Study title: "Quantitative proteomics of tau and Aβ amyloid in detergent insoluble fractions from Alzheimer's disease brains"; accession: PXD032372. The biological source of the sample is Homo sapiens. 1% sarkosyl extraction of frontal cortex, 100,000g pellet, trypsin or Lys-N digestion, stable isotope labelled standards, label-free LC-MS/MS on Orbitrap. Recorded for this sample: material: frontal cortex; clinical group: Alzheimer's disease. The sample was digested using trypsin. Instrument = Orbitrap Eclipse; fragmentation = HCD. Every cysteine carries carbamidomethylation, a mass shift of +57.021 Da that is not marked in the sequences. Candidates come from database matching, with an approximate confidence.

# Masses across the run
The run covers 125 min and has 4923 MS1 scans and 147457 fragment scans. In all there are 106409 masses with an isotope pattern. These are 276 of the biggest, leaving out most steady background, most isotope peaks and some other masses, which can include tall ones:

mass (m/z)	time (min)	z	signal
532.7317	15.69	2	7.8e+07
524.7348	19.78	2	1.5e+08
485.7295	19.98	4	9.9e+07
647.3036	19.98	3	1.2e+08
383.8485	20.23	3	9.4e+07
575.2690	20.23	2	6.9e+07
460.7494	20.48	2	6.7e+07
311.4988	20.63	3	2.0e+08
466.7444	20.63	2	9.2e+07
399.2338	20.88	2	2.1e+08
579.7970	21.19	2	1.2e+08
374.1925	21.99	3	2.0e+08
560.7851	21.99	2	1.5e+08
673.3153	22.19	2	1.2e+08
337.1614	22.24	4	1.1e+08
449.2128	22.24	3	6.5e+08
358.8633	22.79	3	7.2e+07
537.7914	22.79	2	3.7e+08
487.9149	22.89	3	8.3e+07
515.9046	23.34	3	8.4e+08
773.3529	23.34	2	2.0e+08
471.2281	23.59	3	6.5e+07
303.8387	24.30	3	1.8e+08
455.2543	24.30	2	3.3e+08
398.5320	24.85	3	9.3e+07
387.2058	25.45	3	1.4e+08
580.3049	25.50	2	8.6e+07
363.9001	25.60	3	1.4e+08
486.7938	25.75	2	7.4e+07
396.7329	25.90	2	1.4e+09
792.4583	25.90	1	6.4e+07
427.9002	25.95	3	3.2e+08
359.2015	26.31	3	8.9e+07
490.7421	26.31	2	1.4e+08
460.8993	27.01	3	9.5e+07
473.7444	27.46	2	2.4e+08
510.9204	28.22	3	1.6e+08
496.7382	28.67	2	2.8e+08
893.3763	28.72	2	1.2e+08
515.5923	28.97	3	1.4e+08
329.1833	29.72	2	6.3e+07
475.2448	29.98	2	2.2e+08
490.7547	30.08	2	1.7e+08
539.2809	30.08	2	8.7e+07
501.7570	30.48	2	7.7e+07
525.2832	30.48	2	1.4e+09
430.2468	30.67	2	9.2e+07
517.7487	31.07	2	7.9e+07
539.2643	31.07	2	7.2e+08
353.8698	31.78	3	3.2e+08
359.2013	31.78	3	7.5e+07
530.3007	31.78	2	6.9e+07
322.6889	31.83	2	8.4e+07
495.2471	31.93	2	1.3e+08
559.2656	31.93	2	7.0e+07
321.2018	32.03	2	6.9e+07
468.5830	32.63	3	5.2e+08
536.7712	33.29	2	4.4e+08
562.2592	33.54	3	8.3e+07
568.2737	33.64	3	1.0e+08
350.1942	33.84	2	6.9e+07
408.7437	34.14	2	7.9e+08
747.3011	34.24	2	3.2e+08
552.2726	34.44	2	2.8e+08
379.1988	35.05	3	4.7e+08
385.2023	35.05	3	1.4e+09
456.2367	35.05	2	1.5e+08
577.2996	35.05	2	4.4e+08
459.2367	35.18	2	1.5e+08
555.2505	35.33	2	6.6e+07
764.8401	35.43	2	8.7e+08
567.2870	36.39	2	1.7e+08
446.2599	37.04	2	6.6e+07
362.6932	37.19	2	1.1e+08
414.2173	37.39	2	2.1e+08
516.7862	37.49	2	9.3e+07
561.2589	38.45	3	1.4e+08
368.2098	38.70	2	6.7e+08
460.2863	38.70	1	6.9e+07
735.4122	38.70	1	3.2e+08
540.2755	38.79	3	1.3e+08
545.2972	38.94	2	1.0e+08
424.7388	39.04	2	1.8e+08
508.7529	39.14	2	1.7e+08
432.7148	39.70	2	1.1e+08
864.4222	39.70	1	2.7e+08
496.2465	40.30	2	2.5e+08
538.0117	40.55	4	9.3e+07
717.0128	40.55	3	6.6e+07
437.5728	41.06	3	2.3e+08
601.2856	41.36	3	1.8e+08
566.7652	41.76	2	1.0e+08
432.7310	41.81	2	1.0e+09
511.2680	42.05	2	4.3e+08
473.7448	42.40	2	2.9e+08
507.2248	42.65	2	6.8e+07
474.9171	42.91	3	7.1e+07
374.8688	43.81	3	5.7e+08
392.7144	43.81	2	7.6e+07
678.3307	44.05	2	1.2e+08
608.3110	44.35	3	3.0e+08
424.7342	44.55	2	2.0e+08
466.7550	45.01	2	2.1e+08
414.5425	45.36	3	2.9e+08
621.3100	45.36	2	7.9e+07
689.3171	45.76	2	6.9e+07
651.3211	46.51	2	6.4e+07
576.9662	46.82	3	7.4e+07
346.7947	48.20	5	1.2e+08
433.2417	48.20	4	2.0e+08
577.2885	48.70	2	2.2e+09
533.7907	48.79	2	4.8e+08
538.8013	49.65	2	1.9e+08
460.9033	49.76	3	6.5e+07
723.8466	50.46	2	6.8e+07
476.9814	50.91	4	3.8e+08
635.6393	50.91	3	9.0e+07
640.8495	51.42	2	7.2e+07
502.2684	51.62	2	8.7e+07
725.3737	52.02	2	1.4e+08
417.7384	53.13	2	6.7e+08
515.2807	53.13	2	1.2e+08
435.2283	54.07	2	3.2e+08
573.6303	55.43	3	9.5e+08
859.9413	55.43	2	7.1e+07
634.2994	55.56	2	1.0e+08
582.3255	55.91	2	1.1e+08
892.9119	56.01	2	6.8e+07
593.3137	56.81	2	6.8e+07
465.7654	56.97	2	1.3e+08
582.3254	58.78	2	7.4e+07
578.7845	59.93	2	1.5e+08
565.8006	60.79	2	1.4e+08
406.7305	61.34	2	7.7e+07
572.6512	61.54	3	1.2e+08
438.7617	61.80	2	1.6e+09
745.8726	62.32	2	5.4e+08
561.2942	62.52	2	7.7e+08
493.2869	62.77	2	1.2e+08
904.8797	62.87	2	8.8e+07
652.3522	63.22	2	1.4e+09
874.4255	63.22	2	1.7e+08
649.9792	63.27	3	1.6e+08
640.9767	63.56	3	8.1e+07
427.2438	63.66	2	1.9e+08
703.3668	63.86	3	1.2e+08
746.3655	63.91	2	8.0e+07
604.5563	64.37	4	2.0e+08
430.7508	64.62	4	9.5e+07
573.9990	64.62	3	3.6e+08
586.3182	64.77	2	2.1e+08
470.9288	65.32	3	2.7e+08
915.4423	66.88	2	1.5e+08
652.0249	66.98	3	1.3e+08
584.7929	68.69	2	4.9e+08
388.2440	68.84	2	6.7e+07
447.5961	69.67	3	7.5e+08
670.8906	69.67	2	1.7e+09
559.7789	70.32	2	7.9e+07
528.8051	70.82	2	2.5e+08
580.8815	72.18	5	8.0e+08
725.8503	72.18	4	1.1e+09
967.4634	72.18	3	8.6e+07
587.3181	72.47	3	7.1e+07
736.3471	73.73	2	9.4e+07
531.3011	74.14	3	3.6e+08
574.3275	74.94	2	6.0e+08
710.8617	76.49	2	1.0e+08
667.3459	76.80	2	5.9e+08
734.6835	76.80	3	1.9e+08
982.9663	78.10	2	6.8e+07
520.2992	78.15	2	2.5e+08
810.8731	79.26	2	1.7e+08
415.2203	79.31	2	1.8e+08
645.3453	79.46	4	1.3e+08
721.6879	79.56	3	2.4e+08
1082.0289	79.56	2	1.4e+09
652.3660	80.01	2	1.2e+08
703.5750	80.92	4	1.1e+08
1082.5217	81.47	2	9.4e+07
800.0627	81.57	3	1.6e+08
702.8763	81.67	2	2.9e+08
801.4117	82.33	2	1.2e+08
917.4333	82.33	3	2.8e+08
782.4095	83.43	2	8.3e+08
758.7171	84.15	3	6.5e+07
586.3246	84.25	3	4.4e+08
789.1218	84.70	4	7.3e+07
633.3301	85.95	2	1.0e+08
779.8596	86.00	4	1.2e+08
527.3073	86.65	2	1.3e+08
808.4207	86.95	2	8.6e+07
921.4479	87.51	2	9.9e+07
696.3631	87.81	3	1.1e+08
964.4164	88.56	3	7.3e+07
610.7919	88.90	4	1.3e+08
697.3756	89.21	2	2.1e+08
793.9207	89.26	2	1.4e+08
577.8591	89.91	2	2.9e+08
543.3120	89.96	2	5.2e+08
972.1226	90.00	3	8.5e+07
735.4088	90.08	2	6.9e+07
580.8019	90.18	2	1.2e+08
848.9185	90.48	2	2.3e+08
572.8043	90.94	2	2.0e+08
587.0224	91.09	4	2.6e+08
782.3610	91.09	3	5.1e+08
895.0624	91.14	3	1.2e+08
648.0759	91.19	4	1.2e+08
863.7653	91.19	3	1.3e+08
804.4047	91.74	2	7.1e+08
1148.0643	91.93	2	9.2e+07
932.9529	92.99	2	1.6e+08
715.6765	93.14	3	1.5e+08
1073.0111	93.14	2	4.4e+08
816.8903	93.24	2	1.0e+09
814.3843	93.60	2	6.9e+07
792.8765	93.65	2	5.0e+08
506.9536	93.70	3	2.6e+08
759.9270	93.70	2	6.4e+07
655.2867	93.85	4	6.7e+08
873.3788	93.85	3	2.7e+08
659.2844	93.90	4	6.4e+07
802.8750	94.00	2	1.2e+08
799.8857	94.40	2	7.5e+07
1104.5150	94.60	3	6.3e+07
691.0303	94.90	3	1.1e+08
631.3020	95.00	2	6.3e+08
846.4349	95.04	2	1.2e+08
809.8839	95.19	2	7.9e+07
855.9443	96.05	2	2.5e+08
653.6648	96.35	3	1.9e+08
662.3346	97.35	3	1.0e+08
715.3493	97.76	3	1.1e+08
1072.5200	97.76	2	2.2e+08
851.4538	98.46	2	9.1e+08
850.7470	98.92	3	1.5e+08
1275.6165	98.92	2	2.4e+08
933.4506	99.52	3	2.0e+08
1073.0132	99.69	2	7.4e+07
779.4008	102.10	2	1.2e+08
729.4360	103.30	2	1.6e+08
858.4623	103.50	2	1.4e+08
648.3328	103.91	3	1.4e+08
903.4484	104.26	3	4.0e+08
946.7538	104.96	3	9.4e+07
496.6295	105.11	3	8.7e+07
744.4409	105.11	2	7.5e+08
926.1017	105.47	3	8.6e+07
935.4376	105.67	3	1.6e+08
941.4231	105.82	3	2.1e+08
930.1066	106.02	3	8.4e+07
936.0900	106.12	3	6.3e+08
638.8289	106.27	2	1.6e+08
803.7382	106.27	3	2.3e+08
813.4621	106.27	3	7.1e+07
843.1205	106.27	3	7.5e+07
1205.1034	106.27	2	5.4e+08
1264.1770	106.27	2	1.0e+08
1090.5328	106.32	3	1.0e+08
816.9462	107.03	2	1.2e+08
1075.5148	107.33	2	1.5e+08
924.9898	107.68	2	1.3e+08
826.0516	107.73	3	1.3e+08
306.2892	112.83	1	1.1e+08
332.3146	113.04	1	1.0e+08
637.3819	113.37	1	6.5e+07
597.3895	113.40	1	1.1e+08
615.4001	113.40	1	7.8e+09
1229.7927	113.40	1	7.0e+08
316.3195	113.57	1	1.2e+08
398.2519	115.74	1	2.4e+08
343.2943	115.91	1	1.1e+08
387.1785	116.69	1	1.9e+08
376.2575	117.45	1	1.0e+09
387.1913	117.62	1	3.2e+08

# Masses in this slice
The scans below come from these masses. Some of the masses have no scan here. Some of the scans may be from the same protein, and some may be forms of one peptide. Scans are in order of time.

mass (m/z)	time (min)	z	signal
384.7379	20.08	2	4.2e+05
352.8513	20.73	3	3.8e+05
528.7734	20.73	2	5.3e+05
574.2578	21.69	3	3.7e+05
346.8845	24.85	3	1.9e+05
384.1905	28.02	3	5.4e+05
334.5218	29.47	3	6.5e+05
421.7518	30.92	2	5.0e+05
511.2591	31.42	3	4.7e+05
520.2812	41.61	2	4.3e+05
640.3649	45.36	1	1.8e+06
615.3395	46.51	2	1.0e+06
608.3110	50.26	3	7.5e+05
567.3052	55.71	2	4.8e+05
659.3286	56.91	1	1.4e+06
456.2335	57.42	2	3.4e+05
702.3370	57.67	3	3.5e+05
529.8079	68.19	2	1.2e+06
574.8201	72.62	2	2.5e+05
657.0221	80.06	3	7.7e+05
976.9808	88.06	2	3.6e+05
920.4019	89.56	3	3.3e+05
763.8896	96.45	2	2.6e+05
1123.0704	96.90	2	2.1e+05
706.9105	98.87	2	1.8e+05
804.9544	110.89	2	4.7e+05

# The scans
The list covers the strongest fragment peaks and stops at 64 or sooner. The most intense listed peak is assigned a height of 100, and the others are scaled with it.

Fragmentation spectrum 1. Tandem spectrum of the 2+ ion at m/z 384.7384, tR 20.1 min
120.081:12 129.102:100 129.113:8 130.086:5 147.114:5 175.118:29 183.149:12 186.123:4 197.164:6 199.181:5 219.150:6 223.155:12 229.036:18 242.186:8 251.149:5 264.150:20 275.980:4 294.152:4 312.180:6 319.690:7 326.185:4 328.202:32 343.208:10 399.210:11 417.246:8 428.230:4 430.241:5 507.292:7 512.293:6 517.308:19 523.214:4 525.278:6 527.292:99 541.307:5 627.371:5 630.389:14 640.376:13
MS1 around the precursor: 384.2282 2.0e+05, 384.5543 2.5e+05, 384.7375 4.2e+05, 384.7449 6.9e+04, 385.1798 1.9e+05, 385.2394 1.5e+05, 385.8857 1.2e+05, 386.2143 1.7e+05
Best match: KLPSPAR
Estimated confidence: very high
Source protein: Kinesin-like protein KIF1A (KIF1A, Q12756)
Annotated peaks:
175.118: y1
343.208: y3
430.241: y4
527.292: y5
264.150: y5²⁺
640.376: y6
242.186: b2
326.185: y3-NH3
312.180: y6-NH3²⁺
129.113: Imm-R

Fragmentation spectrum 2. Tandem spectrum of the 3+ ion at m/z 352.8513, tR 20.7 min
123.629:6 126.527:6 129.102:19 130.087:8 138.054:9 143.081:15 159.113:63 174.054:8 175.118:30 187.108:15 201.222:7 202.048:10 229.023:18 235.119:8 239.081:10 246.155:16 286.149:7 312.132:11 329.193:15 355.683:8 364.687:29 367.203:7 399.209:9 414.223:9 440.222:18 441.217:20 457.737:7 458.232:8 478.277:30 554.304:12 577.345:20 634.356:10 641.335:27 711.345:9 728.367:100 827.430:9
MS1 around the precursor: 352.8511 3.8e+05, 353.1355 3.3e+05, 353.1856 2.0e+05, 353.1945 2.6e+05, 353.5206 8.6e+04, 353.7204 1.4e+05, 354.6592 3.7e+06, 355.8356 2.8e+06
Best match: AASVSSLHER
Estimated confidence: very high
Source protein: Kinesin-like protein KIF1A (KIF1A, Q12756)
Annotated peaks:
175.118: y1
441.217: y3
554.304: y4
641.335: y5
728.367: y6
364.687: y6²⁺
827.430: y7
414.223: y7²⁺
457.737: y8²⁺
143.081: b2
286.149: y2-H2O
711.345: y6-NH3
355.683: y6-H2O²⁺
159.113: int(SV-CO)
187.108: int(SV)

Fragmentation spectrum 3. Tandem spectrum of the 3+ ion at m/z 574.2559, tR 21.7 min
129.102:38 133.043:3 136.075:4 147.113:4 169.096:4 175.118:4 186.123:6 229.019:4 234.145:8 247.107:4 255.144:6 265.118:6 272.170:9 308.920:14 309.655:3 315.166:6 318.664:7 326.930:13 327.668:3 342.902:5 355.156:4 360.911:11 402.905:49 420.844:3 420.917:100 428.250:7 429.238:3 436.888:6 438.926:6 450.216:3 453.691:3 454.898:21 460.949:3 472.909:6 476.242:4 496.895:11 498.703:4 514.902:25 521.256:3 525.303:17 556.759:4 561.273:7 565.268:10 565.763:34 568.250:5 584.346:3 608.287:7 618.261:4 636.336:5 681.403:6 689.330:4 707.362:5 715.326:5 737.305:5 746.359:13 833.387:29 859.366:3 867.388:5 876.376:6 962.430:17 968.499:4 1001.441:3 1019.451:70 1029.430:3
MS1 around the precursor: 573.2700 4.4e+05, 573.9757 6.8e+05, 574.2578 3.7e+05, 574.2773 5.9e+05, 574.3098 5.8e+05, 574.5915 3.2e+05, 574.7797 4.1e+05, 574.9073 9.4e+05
Best match: EYTHSHVCVSASESK
Estimated confidence: high
Source protein: Kinesin-like protein KIF1A (KIF1A, Q12756)
Annotated peaks:
147.113: y1
234.145: y2
450.216: y4
521.256: y5
608.287: y6
707.362: y7
867.388: y8
618.261: b5
129.102: y1-H2O
737.305: b6-H2O
498.703: b8-H2O²⁺
265.118: a2
568.250: prec-H2O³⁺
133.043: Imm-C(cam)
136.075: Imm-Y

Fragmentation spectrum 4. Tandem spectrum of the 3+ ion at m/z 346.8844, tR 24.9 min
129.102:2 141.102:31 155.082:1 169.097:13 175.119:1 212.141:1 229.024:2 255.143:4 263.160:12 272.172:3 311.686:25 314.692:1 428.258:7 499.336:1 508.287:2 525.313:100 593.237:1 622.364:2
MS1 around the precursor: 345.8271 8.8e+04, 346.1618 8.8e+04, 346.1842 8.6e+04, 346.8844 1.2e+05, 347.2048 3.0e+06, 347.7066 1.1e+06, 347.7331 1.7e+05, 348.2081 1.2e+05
Best match: not identified

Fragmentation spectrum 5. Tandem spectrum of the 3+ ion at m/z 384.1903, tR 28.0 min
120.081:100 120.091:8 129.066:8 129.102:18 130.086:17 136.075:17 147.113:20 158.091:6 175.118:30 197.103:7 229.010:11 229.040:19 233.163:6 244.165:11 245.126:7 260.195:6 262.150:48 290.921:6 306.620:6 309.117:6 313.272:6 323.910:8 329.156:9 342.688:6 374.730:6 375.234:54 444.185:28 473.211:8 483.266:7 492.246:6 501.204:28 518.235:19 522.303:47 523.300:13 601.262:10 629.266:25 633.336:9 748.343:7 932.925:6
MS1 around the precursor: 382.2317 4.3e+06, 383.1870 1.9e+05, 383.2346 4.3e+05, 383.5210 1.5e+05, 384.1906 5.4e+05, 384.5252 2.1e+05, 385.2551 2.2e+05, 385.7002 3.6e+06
Best match: GRDN[Deamidated]GQFLSR
Estimated confidence: very high
Source protein: Arf-GAP with dual PH domain-containing protein 1 (ADAP1, O75689)
Annotated peaks:
175.118: y1
262.150: y2
375.234: y3
522.303: y4
329.156: b3
444.185: b4
501.204: b5
629.266: b6
158.091: y1-NH3
245.126: y2-NH3
633.336: y5-NH3
197.103: b2-NH3
306.620: b6-NH3²⁺
473.211: a5
120.081: Imm-F

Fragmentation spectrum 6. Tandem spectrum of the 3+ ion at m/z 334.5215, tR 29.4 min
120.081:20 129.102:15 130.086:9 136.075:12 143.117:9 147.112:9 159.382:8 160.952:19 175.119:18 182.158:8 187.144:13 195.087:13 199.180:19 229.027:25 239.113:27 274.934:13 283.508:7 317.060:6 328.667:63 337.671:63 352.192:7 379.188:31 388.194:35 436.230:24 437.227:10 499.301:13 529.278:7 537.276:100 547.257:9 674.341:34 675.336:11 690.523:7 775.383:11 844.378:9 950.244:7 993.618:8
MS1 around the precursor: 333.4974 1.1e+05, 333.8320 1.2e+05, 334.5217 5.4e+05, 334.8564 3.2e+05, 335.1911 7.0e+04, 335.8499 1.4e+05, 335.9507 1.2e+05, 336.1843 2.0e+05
Best match: LLTHTFNR
Estimated confidence: very high
Source protein: Kinesin-like protein KIF1A (KIF1A, Q12756) (or a close relative)
Annotated peaks:
175.119: y1
436.230: y3
537.276: y4
674.341: y5
337.671: y5²⁺
775.383: y6
388.194: y6²⁺
328.667: y5-H2O²⁺
379.188: y6-H2O²⁺
199.180: a2
239.113: int(TH)
120.081: Imm-F

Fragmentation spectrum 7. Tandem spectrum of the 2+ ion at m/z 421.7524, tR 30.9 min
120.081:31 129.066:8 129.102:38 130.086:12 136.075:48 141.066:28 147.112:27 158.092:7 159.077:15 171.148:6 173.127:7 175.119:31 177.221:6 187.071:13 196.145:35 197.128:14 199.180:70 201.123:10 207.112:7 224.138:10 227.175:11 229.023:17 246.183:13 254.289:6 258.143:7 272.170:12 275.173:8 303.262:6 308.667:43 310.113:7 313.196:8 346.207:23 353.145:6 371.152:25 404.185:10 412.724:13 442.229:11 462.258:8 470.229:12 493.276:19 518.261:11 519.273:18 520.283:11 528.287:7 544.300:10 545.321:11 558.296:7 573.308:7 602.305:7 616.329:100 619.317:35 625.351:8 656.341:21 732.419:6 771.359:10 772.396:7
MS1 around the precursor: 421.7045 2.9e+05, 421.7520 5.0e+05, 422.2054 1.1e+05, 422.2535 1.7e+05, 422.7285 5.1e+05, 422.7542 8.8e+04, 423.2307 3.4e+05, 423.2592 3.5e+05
Best match: IIPGSEVK
Estimated confidence: very high
Source protein: Intersectin-2 (ITSN2, Q9NZM3)
Annotated peaks:
147.112: y1
246.183: y2
462.258: y4
519.273: y5
616.329: y6
308.667: y6²⁺
227.175: b2
129.102: y1-H2O
130.086: y1-NH3
199.180: a2

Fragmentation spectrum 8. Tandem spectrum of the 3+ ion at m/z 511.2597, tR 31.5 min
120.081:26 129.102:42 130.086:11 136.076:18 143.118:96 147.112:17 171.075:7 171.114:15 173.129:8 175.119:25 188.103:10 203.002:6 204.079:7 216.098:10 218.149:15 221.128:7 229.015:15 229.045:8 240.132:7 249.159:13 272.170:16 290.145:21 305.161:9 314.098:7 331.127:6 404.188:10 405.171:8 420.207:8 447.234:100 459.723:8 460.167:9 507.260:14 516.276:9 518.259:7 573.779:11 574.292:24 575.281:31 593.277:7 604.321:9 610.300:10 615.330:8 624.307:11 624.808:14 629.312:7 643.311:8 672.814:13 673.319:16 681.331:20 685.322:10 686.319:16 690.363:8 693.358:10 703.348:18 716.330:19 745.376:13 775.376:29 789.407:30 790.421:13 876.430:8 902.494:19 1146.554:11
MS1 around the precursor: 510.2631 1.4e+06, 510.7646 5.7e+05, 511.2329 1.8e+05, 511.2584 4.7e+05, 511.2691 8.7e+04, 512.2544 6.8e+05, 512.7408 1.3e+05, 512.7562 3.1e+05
Best match: GLNTDELGQKEEAK
Estimated confidence: very high
Source protein: Spartin (SPART, Q8N0X7)
Annotated peaks:
147.112: y1
218.149: y2
604.321: y5
789.407: y7
902.494: y8
516.276: y9²⁺
1146.554: y10
573.779: y10²⁺
624.307: y11²⁺
681.331: y12²⁺
171.114: b2
129.102: y1-H2O
130.086: y1-NH3
507.260: y9-H2O²⁺
672.814: y12-NH3²⁺
143.118: a2
460.167: int(NTDE)
624.808: y11²⁺ 13C
673.319: y12-NH3²⁺ 13C

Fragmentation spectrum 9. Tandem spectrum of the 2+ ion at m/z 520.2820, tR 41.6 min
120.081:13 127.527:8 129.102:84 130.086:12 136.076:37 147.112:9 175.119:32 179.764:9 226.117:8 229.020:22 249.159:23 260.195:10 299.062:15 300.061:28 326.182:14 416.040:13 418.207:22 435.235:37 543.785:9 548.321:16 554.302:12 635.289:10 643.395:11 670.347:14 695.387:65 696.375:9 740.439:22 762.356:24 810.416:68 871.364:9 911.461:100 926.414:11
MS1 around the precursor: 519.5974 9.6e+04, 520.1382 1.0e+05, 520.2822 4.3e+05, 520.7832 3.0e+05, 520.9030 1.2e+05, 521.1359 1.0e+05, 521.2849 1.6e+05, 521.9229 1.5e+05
Best match: KTDFIPYR
Estimated confidence: very high
Source protein: Kinesin-like protein KIF1A (KIF1A, Q12756) (or a close relative)
Annotated peaks:
175.119: y1
435.235: y3
548.321: y4
695.387: y5
810.416: y6
911.461: y7
418.207: y3-NH3
120.081: Imm-F
136.076: Imm-Y

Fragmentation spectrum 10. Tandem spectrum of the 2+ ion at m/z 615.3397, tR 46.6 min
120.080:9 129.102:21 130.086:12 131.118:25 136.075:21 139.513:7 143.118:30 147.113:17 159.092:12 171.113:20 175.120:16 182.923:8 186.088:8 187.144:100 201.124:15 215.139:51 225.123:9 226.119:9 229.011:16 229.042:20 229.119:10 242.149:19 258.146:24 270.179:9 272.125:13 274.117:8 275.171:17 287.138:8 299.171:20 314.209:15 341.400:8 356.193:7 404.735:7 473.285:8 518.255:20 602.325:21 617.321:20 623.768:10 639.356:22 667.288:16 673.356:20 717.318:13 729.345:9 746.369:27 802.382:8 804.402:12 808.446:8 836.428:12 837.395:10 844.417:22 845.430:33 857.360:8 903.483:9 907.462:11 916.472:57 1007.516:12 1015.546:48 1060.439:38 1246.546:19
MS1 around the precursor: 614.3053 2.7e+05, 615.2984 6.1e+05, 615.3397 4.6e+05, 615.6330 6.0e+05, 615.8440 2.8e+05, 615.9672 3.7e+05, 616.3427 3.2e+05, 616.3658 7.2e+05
Best match: TIVAVEVQDQK
Estimated confidence: very high
Source protein: Kinesin-like protein KIF1A (KIF1A, Q12756)
Annotated peaks:
147.113: y1
275.171: y2
518.255: y4
617.321: y5
746.369: y6
845.430: y7
916.472: y8
1015.546: y9
215.139: b2
314.209: b3
129.102: y1-H2O
130.086: y1-NH3
258.146: y2-NH3
729.345: y6-NH3
187.144: a2
143.118: int(VA-CO)
171.113: int(VA)
201.124: int(VE-CO)
229.119: int(VE)
270.179: int(VAV)

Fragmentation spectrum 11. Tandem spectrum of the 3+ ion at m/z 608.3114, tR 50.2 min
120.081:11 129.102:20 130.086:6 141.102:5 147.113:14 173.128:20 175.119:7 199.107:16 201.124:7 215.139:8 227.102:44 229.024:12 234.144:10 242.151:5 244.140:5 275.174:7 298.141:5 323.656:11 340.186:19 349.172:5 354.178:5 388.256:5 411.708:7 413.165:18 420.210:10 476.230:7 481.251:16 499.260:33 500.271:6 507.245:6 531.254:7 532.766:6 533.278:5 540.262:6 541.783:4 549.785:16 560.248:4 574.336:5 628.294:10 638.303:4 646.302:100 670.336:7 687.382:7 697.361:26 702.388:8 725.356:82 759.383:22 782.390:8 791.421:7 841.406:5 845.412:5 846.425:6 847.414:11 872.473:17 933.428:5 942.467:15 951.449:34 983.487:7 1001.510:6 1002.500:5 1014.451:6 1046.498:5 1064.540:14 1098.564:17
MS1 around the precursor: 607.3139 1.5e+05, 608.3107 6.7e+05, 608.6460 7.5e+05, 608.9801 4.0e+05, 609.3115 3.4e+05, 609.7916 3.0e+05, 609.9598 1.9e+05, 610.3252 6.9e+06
Best match: SRPASPEPELLPEADSK
Estimated confidence: very high
Source protein: Kinesin-like protein KIF1A (KIF1A, Q12756)
Annotated peaks:
147.113: y1
234.144: y2
349.172: y3
420.210: y4
646.302: y6
323.656: y6²⁺
759.383: y7
872.473: y8
1001.510: y9
1098.564: y10
549.785: y10²⁺
244.140: b2
499.260: b5
725.356: b7
411.708: b8²⁺
951.449: b9
476.230: b9²⁺
1064.540: b10
532.766: b10²⁺
129.102: y1-H2O
130.086: y1-NH3
628.294: y6-H2O
983.487: y9-H2O
481.251: b5-H2O
354.178: b7-H2O²⁺
933.428: b9-H2O
697.361: a7
199.107: int(PE-CO)
227.102: int(PE)
298.141: int(PEA)
340.186: int(PEL)
413.165: int(PEAD)

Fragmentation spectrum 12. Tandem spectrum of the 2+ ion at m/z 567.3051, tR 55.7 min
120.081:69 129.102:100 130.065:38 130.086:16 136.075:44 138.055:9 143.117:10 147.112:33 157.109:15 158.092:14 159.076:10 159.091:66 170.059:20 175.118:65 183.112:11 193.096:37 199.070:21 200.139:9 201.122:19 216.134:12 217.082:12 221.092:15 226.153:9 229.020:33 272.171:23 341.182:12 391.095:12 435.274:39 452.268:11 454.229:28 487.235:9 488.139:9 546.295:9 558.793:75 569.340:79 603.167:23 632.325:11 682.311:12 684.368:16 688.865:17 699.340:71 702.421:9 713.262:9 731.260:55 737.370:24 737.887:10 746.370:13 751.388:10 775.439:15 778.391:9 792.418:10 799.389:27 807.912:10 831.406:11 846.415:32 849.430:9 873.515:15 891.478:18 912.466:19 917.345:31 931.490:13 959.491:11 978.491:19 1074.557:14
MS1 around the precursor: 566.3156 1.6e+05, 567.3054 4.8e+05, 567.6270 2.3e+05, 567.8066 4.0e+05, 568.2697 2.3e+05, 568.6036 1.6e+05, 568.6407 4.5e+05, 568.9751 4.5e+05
Best match: RQGLEDFLR
Estimated confidence: very high
Source protein: Sorting nexin-10 (SNX10, Q9Y5X0)
Annotated peaks:
175.118: y1
435.274: y3
792.418: y6
849.430: y7
699.340: b6
846.415: b7
959.491: b8
157.109: y1-H2O
158.092: y1-NH3
682.311: b6-NH3
931.490: a8
558.793: prec-NH3²⁺
120.081: Imm-F

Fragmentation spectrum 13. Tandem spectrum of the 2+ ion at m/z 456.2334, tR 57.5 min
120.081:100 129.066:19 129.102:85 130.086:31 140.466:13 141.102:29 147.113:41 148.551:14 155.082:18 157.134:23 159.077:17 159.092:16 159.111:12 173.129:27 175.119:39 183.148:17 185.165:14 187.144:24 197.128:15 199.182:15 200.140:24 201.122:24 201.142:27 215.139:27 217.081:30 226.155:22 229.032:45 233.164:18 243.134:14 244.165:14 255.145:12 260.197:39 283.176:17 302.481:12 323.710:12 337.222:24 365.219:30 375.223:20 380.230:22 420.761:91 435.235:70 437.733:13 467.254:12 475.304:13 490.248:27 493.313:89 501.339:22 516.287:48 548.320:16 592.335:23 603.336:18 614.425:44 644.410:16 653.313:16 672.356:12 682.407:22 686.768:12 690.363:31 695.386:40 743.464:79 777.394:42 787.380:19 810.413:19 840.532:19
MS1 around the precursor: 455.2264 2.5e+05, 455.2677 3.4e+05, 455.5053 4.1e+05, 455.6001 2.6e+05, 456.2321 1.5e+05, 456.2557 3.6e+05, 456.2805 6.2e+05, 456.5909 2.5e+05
Relative to scan 9, the neutral mass is about 128.10 Da lighter. Shared peaks include that scan's y1, y3, y4, y5 and y6.
Best match: TDFIPYR
Estimated confidence: very high
Source protein: Kinesin-like protein KIF1A (KIF1A, Q12756) (or a close relative)
Annotated peaks:
175.119: y1
435.235: y3
548.320: y4
695.386: y5
810.413: y6
217.081: b2
120.081: Imm-F
Apparently also in the isolation window: KPGPLPSSLDDLK (3+, m/z 456.26): y1 147.113, b2 226.155, y2 260.197, b3 283.176, y3 375.223, b4 380.230, y4 490.248, b5 493.313, y5 603.336, y6 690.363, y7 777.394

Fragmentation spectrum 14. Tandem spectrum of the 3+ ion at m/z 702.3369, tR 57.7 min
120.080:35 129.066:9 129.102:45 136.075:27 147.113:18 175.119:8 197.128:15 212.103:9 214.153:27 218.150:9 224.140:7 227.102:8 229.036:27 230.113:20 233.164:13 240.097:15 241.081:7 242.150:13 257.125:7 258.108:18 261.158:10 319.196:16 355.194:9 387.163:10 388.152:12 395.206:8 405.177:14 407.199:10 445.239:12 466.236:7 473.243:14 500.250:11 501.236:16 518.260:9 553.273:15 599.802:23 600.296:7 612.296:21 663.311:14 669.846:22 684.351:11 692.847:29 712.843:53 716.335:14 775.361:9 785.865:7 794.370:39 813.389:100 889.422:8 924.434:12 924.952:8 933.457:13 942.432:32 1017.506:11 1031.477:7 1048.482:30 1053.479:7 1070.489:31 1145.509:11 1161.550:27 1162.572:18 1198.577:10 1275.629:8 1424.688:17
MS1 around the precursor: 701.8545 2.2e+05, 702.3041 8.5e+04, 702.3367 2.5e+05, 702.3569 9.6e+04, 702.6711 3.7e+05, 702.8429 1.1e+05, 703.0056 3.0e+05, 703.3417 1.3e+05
Best match: QEFIYPEKQEPYSAGYR
Estimated confidence: very high
Source protein: Arf-GAP with dual PH domain-containing protein 1 (ADAP1, O75689)
Annotated peaks:
175.119: y1
395.206: y3
466.236: y4
553.273: y5
716.335: y6
813.389: y7
407.199: y7²⁺
942.432: y8
1070.489: y9
1198.577: y10
599.802: y10²⁺
1424.688: y12
712.843: y12²⁺
794.370: y13²⁺
258.108: b2
405.177: b3
518.260: b4
785.865: y13-NH3²⁺
240.097: b2-H2O
241.081: b2-NH3
387.163: b3-H2O
388.152: b3-NH3
500.250: b4-H2O
501.236: b4-NH3
663.311: b5-H2O
1017.506: b8-H2O
230.113: a2
129.066: int(AG)
227.102: int(PE)
233.164: int(FI-CO)
261.158: int(FI)
355.194: int(PEK)
612.296: int(PEKQE)
120.080: Imm-F
136.075: Imm-Y

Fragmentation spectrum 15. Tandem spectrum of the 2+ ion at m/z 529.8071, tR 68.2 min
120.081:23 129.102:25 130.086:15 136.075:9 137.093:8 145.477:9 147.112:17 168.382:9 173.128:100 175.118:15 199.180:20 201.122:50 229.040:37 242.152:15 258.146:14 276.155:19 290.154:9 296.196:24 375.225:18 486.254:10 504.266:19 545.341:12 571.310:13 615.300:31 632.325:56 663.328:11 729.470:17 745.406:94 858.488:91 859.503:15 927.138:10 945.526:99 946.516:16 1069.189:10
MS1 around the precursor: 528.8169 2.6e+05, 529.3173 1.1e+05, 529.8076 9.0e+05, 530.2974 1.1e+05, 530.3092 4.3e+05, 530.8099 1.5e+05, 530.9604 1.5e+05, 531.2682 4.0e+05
Best match: LSLLQEVEK
Estimated confidence: very high
Source protein: Kinesin-like protein KIF1A (KIF1A, Q12756)
Annotated peaks:
147.112: y1
276.155: y2
375.225: y3
504.266: y4
632.325: y5
745.406: y6
858.488: y7
945.526: y8
201.122: b2
129.102: y1-H2O
130.086: y1-NH3
258.146: y2-H2O
486.254: y4-H2O
615.300: y5-NH3
296.196: b3-H2O
173.128: a2
242.152: int(LQ)

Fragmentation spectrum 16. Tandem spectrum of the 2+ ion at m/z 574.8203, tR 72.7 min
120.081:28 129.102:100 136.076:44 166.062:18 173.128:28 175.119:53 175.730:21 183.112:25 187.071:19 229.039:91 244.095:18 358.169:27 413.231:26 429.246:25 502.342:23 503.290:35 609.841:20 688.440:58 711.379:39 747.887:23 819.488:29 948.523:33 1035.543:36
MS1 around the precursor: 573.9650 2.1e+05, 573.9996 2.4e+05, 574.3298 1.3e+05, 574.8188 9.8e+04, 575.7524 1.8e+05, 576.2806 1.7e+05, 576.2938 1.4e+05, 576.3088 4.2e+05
Best match: LSEMSVTLLR
Estimated confidence: very high
Source protein: Kinesin-like protein KIF1A (KIF1A, Q12756)
Annotated peaks:
175.119: y1
502.342: y4
688.440: y6
819.488: y7
948.523: y8
1035.543: y9
183.112: b2-H2O
173.128: a2

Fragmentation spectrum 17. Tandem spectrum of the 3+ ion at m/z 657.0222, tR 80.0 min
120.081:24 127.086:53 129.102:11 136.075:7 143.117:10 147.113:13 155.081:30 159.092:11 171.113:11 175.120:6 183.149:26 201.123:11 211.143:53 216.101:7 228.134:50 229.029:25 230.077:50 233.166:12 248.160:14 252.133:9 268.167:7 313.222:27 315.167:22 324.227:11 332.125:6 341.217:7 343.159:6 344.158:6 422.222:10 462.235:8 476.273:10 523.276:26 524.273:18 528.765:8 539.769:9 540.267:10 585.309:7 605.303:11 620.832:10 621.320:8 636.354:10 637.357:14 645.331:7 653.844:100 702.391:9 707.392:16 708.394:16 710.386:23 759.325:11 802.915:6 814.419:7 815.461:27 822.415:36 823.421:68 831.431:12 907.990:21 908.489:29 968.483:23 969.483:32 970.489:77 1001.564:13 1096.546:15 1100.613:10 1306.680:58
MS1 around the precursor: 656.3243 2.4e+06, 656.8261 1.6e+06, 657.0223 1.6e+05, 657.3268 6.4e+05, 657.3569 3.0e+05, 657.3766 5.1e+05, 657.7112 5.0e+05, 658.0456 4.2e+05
Best match: GPPLGFYHVQNIAVEVTK
Estimated confidence: very high
Source protein: Kinesin-like protein KIF1A (KIF1A, Q12756)
Annotated peaks:
147.113: y1
248.160: y2
476.273: y4
1001.564: y9
1100.613: y10
802.915: y14²⁺
907.990: y16²⁺
155.081: b2
252.133: b3
968.483: b9
1096.546: b10
129.102: y1-H2O
539.769: b10-H2O²⁺
540.267: b10-NH3²⁺
1306.680: b12-NH3
653.844: b12-NH3²⁺
127.086: a2
268.167: int(PLG)
120.081: Imm-F
136.075: Imm-Y
908.489: y16²⁺ 13C
Apparently also in the isolation window: GGDLFDAITSSTK (2+, m/z 656.33): b3 230.077, b4 343.159, y4 422.222, y6 636.354, y7 707.392, y8 822.415, y9 969.483

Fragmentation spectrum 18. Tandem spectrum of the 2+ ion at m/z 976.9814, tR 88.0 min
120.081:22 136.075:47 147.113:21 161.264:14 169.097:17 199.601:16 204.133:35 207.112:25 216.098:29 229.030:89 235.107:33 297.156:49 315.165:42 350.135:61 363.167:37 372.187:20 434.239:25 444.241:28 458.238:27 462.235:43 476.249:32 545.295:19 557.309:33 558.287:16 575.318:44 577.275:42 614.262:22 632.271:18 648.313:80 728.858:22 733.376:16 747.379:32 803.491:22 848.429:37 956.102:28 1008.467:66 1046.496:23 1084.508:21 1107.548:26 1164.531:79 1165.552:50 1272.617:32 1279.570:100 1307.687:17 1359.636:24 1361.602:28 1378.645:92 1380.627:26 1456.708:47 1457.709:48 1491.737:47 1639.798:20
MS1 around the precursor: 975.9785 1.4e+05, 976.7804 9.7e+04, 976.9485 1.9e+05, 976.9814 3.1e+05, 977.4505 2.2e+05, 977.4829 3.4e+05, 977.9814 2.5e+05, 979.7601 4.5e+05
Best match: VSQFLVDGVCTVANCVGK
Estimated confidence: very high
Source protein: Spartin (SPART, Q8N0X7)
Annotated peaks:
147.113: y1
204.133: y2
577.275: y5
648.313: y6
747.379: y7
848.429: y8
1008.467: y9
1107.548: y10
1164.531: y11
1279.570: y12
1378.645: y13
1491.737: y14
315.165: b3
462.235: b4
575.318: b5
1361.602: y13-NH3
169.097: b2-H2O
297.156: b3-H2O
557.309: b5-H2O
558.287: b5-NH3
1359.636: b13-NH3
434.239: a4
216.098: int(SQ)
363.167: int(SQF)
476.249: int(SQFL)
120.081: Imm-F

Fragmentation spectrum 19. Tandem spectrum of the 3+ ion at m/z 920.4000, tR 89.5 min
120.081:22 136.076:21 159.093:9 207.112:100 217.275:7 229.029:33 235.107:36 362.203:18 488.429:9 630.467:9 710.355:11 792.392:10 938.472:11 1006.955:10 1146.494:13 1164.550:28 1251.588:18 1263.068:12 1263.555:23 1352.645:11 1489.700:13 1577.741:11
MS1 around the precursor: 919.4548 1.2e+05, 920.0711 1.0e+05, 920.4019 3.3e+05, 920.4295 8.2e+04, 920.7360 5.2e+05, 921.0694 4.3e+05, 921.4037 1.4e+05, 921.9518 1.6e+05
Best match: SFSFDYSYWSHTSPEDINYASQK
Estimated confidence: high
Source protein: Kinesin-like protein KIF1A (KIF1A, Q12756)
Annotated peaks:
362.203: y3
710.355: y6
938.472: y8
1164.550: y10
1251.588: y11
1352.645: y12
1489.700: y13
1006.955: y17²⁺
1263.068: y21²⁺
235.107: b2
207.112: a2
120.081: Imm-F
136.076: Imm-Y
159.093: Imm-W

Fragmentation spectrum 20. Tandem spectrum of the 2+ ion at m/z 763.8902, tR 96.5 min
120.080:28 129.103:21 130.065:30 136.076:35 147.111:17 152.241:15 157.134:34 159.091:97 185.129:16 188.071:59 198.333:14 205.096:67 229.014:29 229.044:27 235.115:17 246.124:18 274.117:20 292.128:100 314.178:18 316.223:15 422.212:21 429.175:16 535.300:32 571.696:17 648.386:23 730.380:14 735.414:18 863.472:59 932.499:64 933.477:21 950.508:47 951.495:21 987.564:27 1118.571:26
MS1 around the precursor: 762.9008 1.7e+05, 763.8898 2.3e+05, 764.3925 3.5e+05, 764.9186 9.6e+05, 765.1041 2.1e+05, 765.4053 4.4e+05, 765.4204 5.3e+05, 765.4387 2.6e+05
Best match: VAHNILSGASWVSW
Estimated confidence: very high
Source protein: Spartin (SPART, Q8N0X7)
Annotated peaks:
205.096: y1
292.128: y2
422.212: b4
535.300: b5
648.386: b6
735.414: b7
863.472: b9
950.508: b10
274.117: y2-H2O
932.499: b10-H2O
933.477: b10-NH3
1118.571: b11-H2O
159.091: Imm-W

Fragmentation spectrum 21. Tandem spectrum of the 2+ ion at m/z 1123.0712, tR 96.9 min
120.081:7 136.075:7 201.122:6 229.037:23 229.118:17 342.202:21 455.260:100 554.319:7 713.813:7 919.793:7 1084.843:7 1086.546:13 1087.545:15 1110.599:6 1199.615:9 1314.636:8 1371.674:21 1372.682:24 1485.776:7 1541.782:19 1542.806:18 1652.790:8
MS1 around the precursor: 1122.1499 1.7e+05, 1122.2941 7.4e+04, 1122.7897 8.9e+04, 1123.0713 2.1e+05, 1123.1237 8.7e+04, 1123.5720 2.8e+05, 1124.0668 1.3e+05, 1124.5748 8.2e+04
Best match: DLLYAQGLGDITDTNTVPGGPK
Estimated confidence: high
Source protein: a variant or close relative of Kinesin-like protein KIF1A (KIF1A, Q12756)
Annotated peaks:
455.260: y5
554.319: y6
1086.546: y11
1199.615: y12
1314.636: y13
1371.674: y14
1541.782: y16
229.118: b2
342.202: b3
1652.790: y17-NH3
201.122: a2
136.075: Imm-Y
1087.545: y11 13C
1372.682: y14 13C

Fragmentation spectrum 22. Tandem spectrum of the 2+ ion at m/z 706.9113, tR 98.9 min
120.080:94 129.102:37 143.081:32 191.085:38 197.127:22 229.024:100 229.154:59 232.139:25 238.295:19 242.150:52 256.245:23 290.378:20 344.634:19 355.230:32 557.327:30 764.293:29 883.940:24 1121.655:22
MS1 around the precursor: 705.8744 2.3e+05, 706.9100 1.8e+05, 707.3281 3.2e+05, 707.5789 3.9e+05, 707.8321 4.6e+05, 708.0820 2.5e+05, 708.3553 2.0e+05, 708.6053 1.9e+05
Best match: LQLLTWTPLEAK
Estimated confidence: low
Source protein: PAX3- and PAX7-binding protein 1 (PAXBP1, Q9Y5B6), if the peptide is right
Annotated peaks:
557.327: y5
242.150: b2
355.230: b3
129.102: y1-H2O

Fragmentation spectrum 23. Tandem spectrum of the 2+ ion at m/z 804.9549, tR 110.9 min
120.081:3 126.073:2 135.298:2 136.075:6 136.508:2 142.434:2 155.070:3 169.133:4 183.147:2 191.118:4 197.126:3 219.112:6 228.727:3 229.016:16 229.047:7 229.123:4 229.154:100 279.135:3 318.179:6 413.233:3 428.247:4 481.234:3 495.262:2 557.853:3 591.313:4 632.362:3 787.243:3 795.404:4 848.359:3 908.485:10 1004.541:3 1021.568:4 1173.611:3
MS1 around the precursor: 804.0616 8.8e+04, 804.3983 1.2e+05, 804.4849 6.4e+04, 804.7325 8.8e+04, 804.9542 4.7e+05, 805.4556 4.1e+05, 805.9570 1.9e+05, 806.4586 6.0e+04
Best match: AFVYLSNLLYPVPL
Estimated confidence: high
Source protein: Kinesin-like protein KIF1A (KIF1A, Q12756) (or a close relative)
Annotated peaks:
229.154: y2
219.112: b2
318.179: b3
795.404: b7
908.485: b8
1021.568: b9
1004.541: b9-NH3
191.118: a2
169.133: int(PV-CO)
197.126: int(PV)
428.247: int(LSNL)
120.081: Imm-F
136.075: Imm-Y

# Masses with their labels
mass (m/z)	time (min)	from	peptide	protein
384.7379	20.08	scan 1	KLPSPAR	KIF1A
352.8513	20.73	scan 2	AASVSSLHER	KIF1A
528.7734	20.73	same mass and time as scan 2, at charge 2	AASVSSLHER	KIF1A
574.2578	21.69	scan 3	EYTHSHVCVSASESK	KIF1A
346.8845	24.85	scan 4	unknown	-
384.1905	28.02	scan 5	GRDN[Deamidated]GQFLSR	ADAP1
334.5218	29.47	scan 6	LLTHTFNR	KIF1A (or a close relative)
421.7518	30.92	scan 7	IIPGSEVK	ITSN2
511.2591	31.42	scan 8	GLNTDELGQKEEAK	SPART
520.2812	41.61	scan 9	KTDFIPYR	KIF1A (or a close relative)
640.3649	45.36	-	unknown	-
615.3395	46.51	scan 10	TIVAVEVQDQK	KIF1A
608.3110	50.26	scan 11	SRPASPEPELLPEADSK	KIF1A
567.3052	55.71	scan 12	RQGLEDFLR	SNX10
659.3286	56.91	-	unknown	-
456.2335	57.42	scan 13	TDFIPYR	KIF1A (or a close relative)
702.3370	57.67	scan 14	QEFIYPEKQEPYSAGYR	ADAP1
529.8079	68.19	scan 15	LSLLQEVEK	KIF1A
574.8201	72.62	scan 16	LSEMSVTLLR	KIF1A
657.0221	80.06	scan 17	GPPLGFYHVQNIAVEVTK	KIF1A
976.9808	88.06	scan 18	VSQFLVDGVCTVANCVGK	SPART
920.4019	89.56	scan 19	SFSFDYSYWSHTSPEDINYASQK	KIF1A
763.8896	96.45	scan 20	VAHNILSGASWVSW	SPART
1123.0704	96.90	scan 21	DLLYAQGLGDITDTNTVPGGPK	a variant or close relative of KIF1A
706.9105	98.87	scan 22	LQLLTWTPLEAK (uncertain)	PAXBP1, if the peptide is right
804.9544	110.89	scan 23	AFVYLSNLLYPVPL	KIF1A (or a close relative)

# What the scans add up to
- Scans 1, 2, 3, 6, 9, 10, 11, 13, 15, 16, 17, 19, 21 and 23: 14 peptides of Kinesin-like protein KIF1A (KIF1A, Q12756) or of its close relatives.
- Scans 5 and 14: 2 peptides of Arf-GAP with dual PH domain-containing protein 1 (ADAP1, O75689). These scans cover residues 116-132 and 140-149 of its 374 residues.
- Scans 8, 18 and 20: 3 peptides of Spartin (SPART, Q8N0X7). These scans cover residues 30-43, 423-436 and 490-507 of its 666 residues.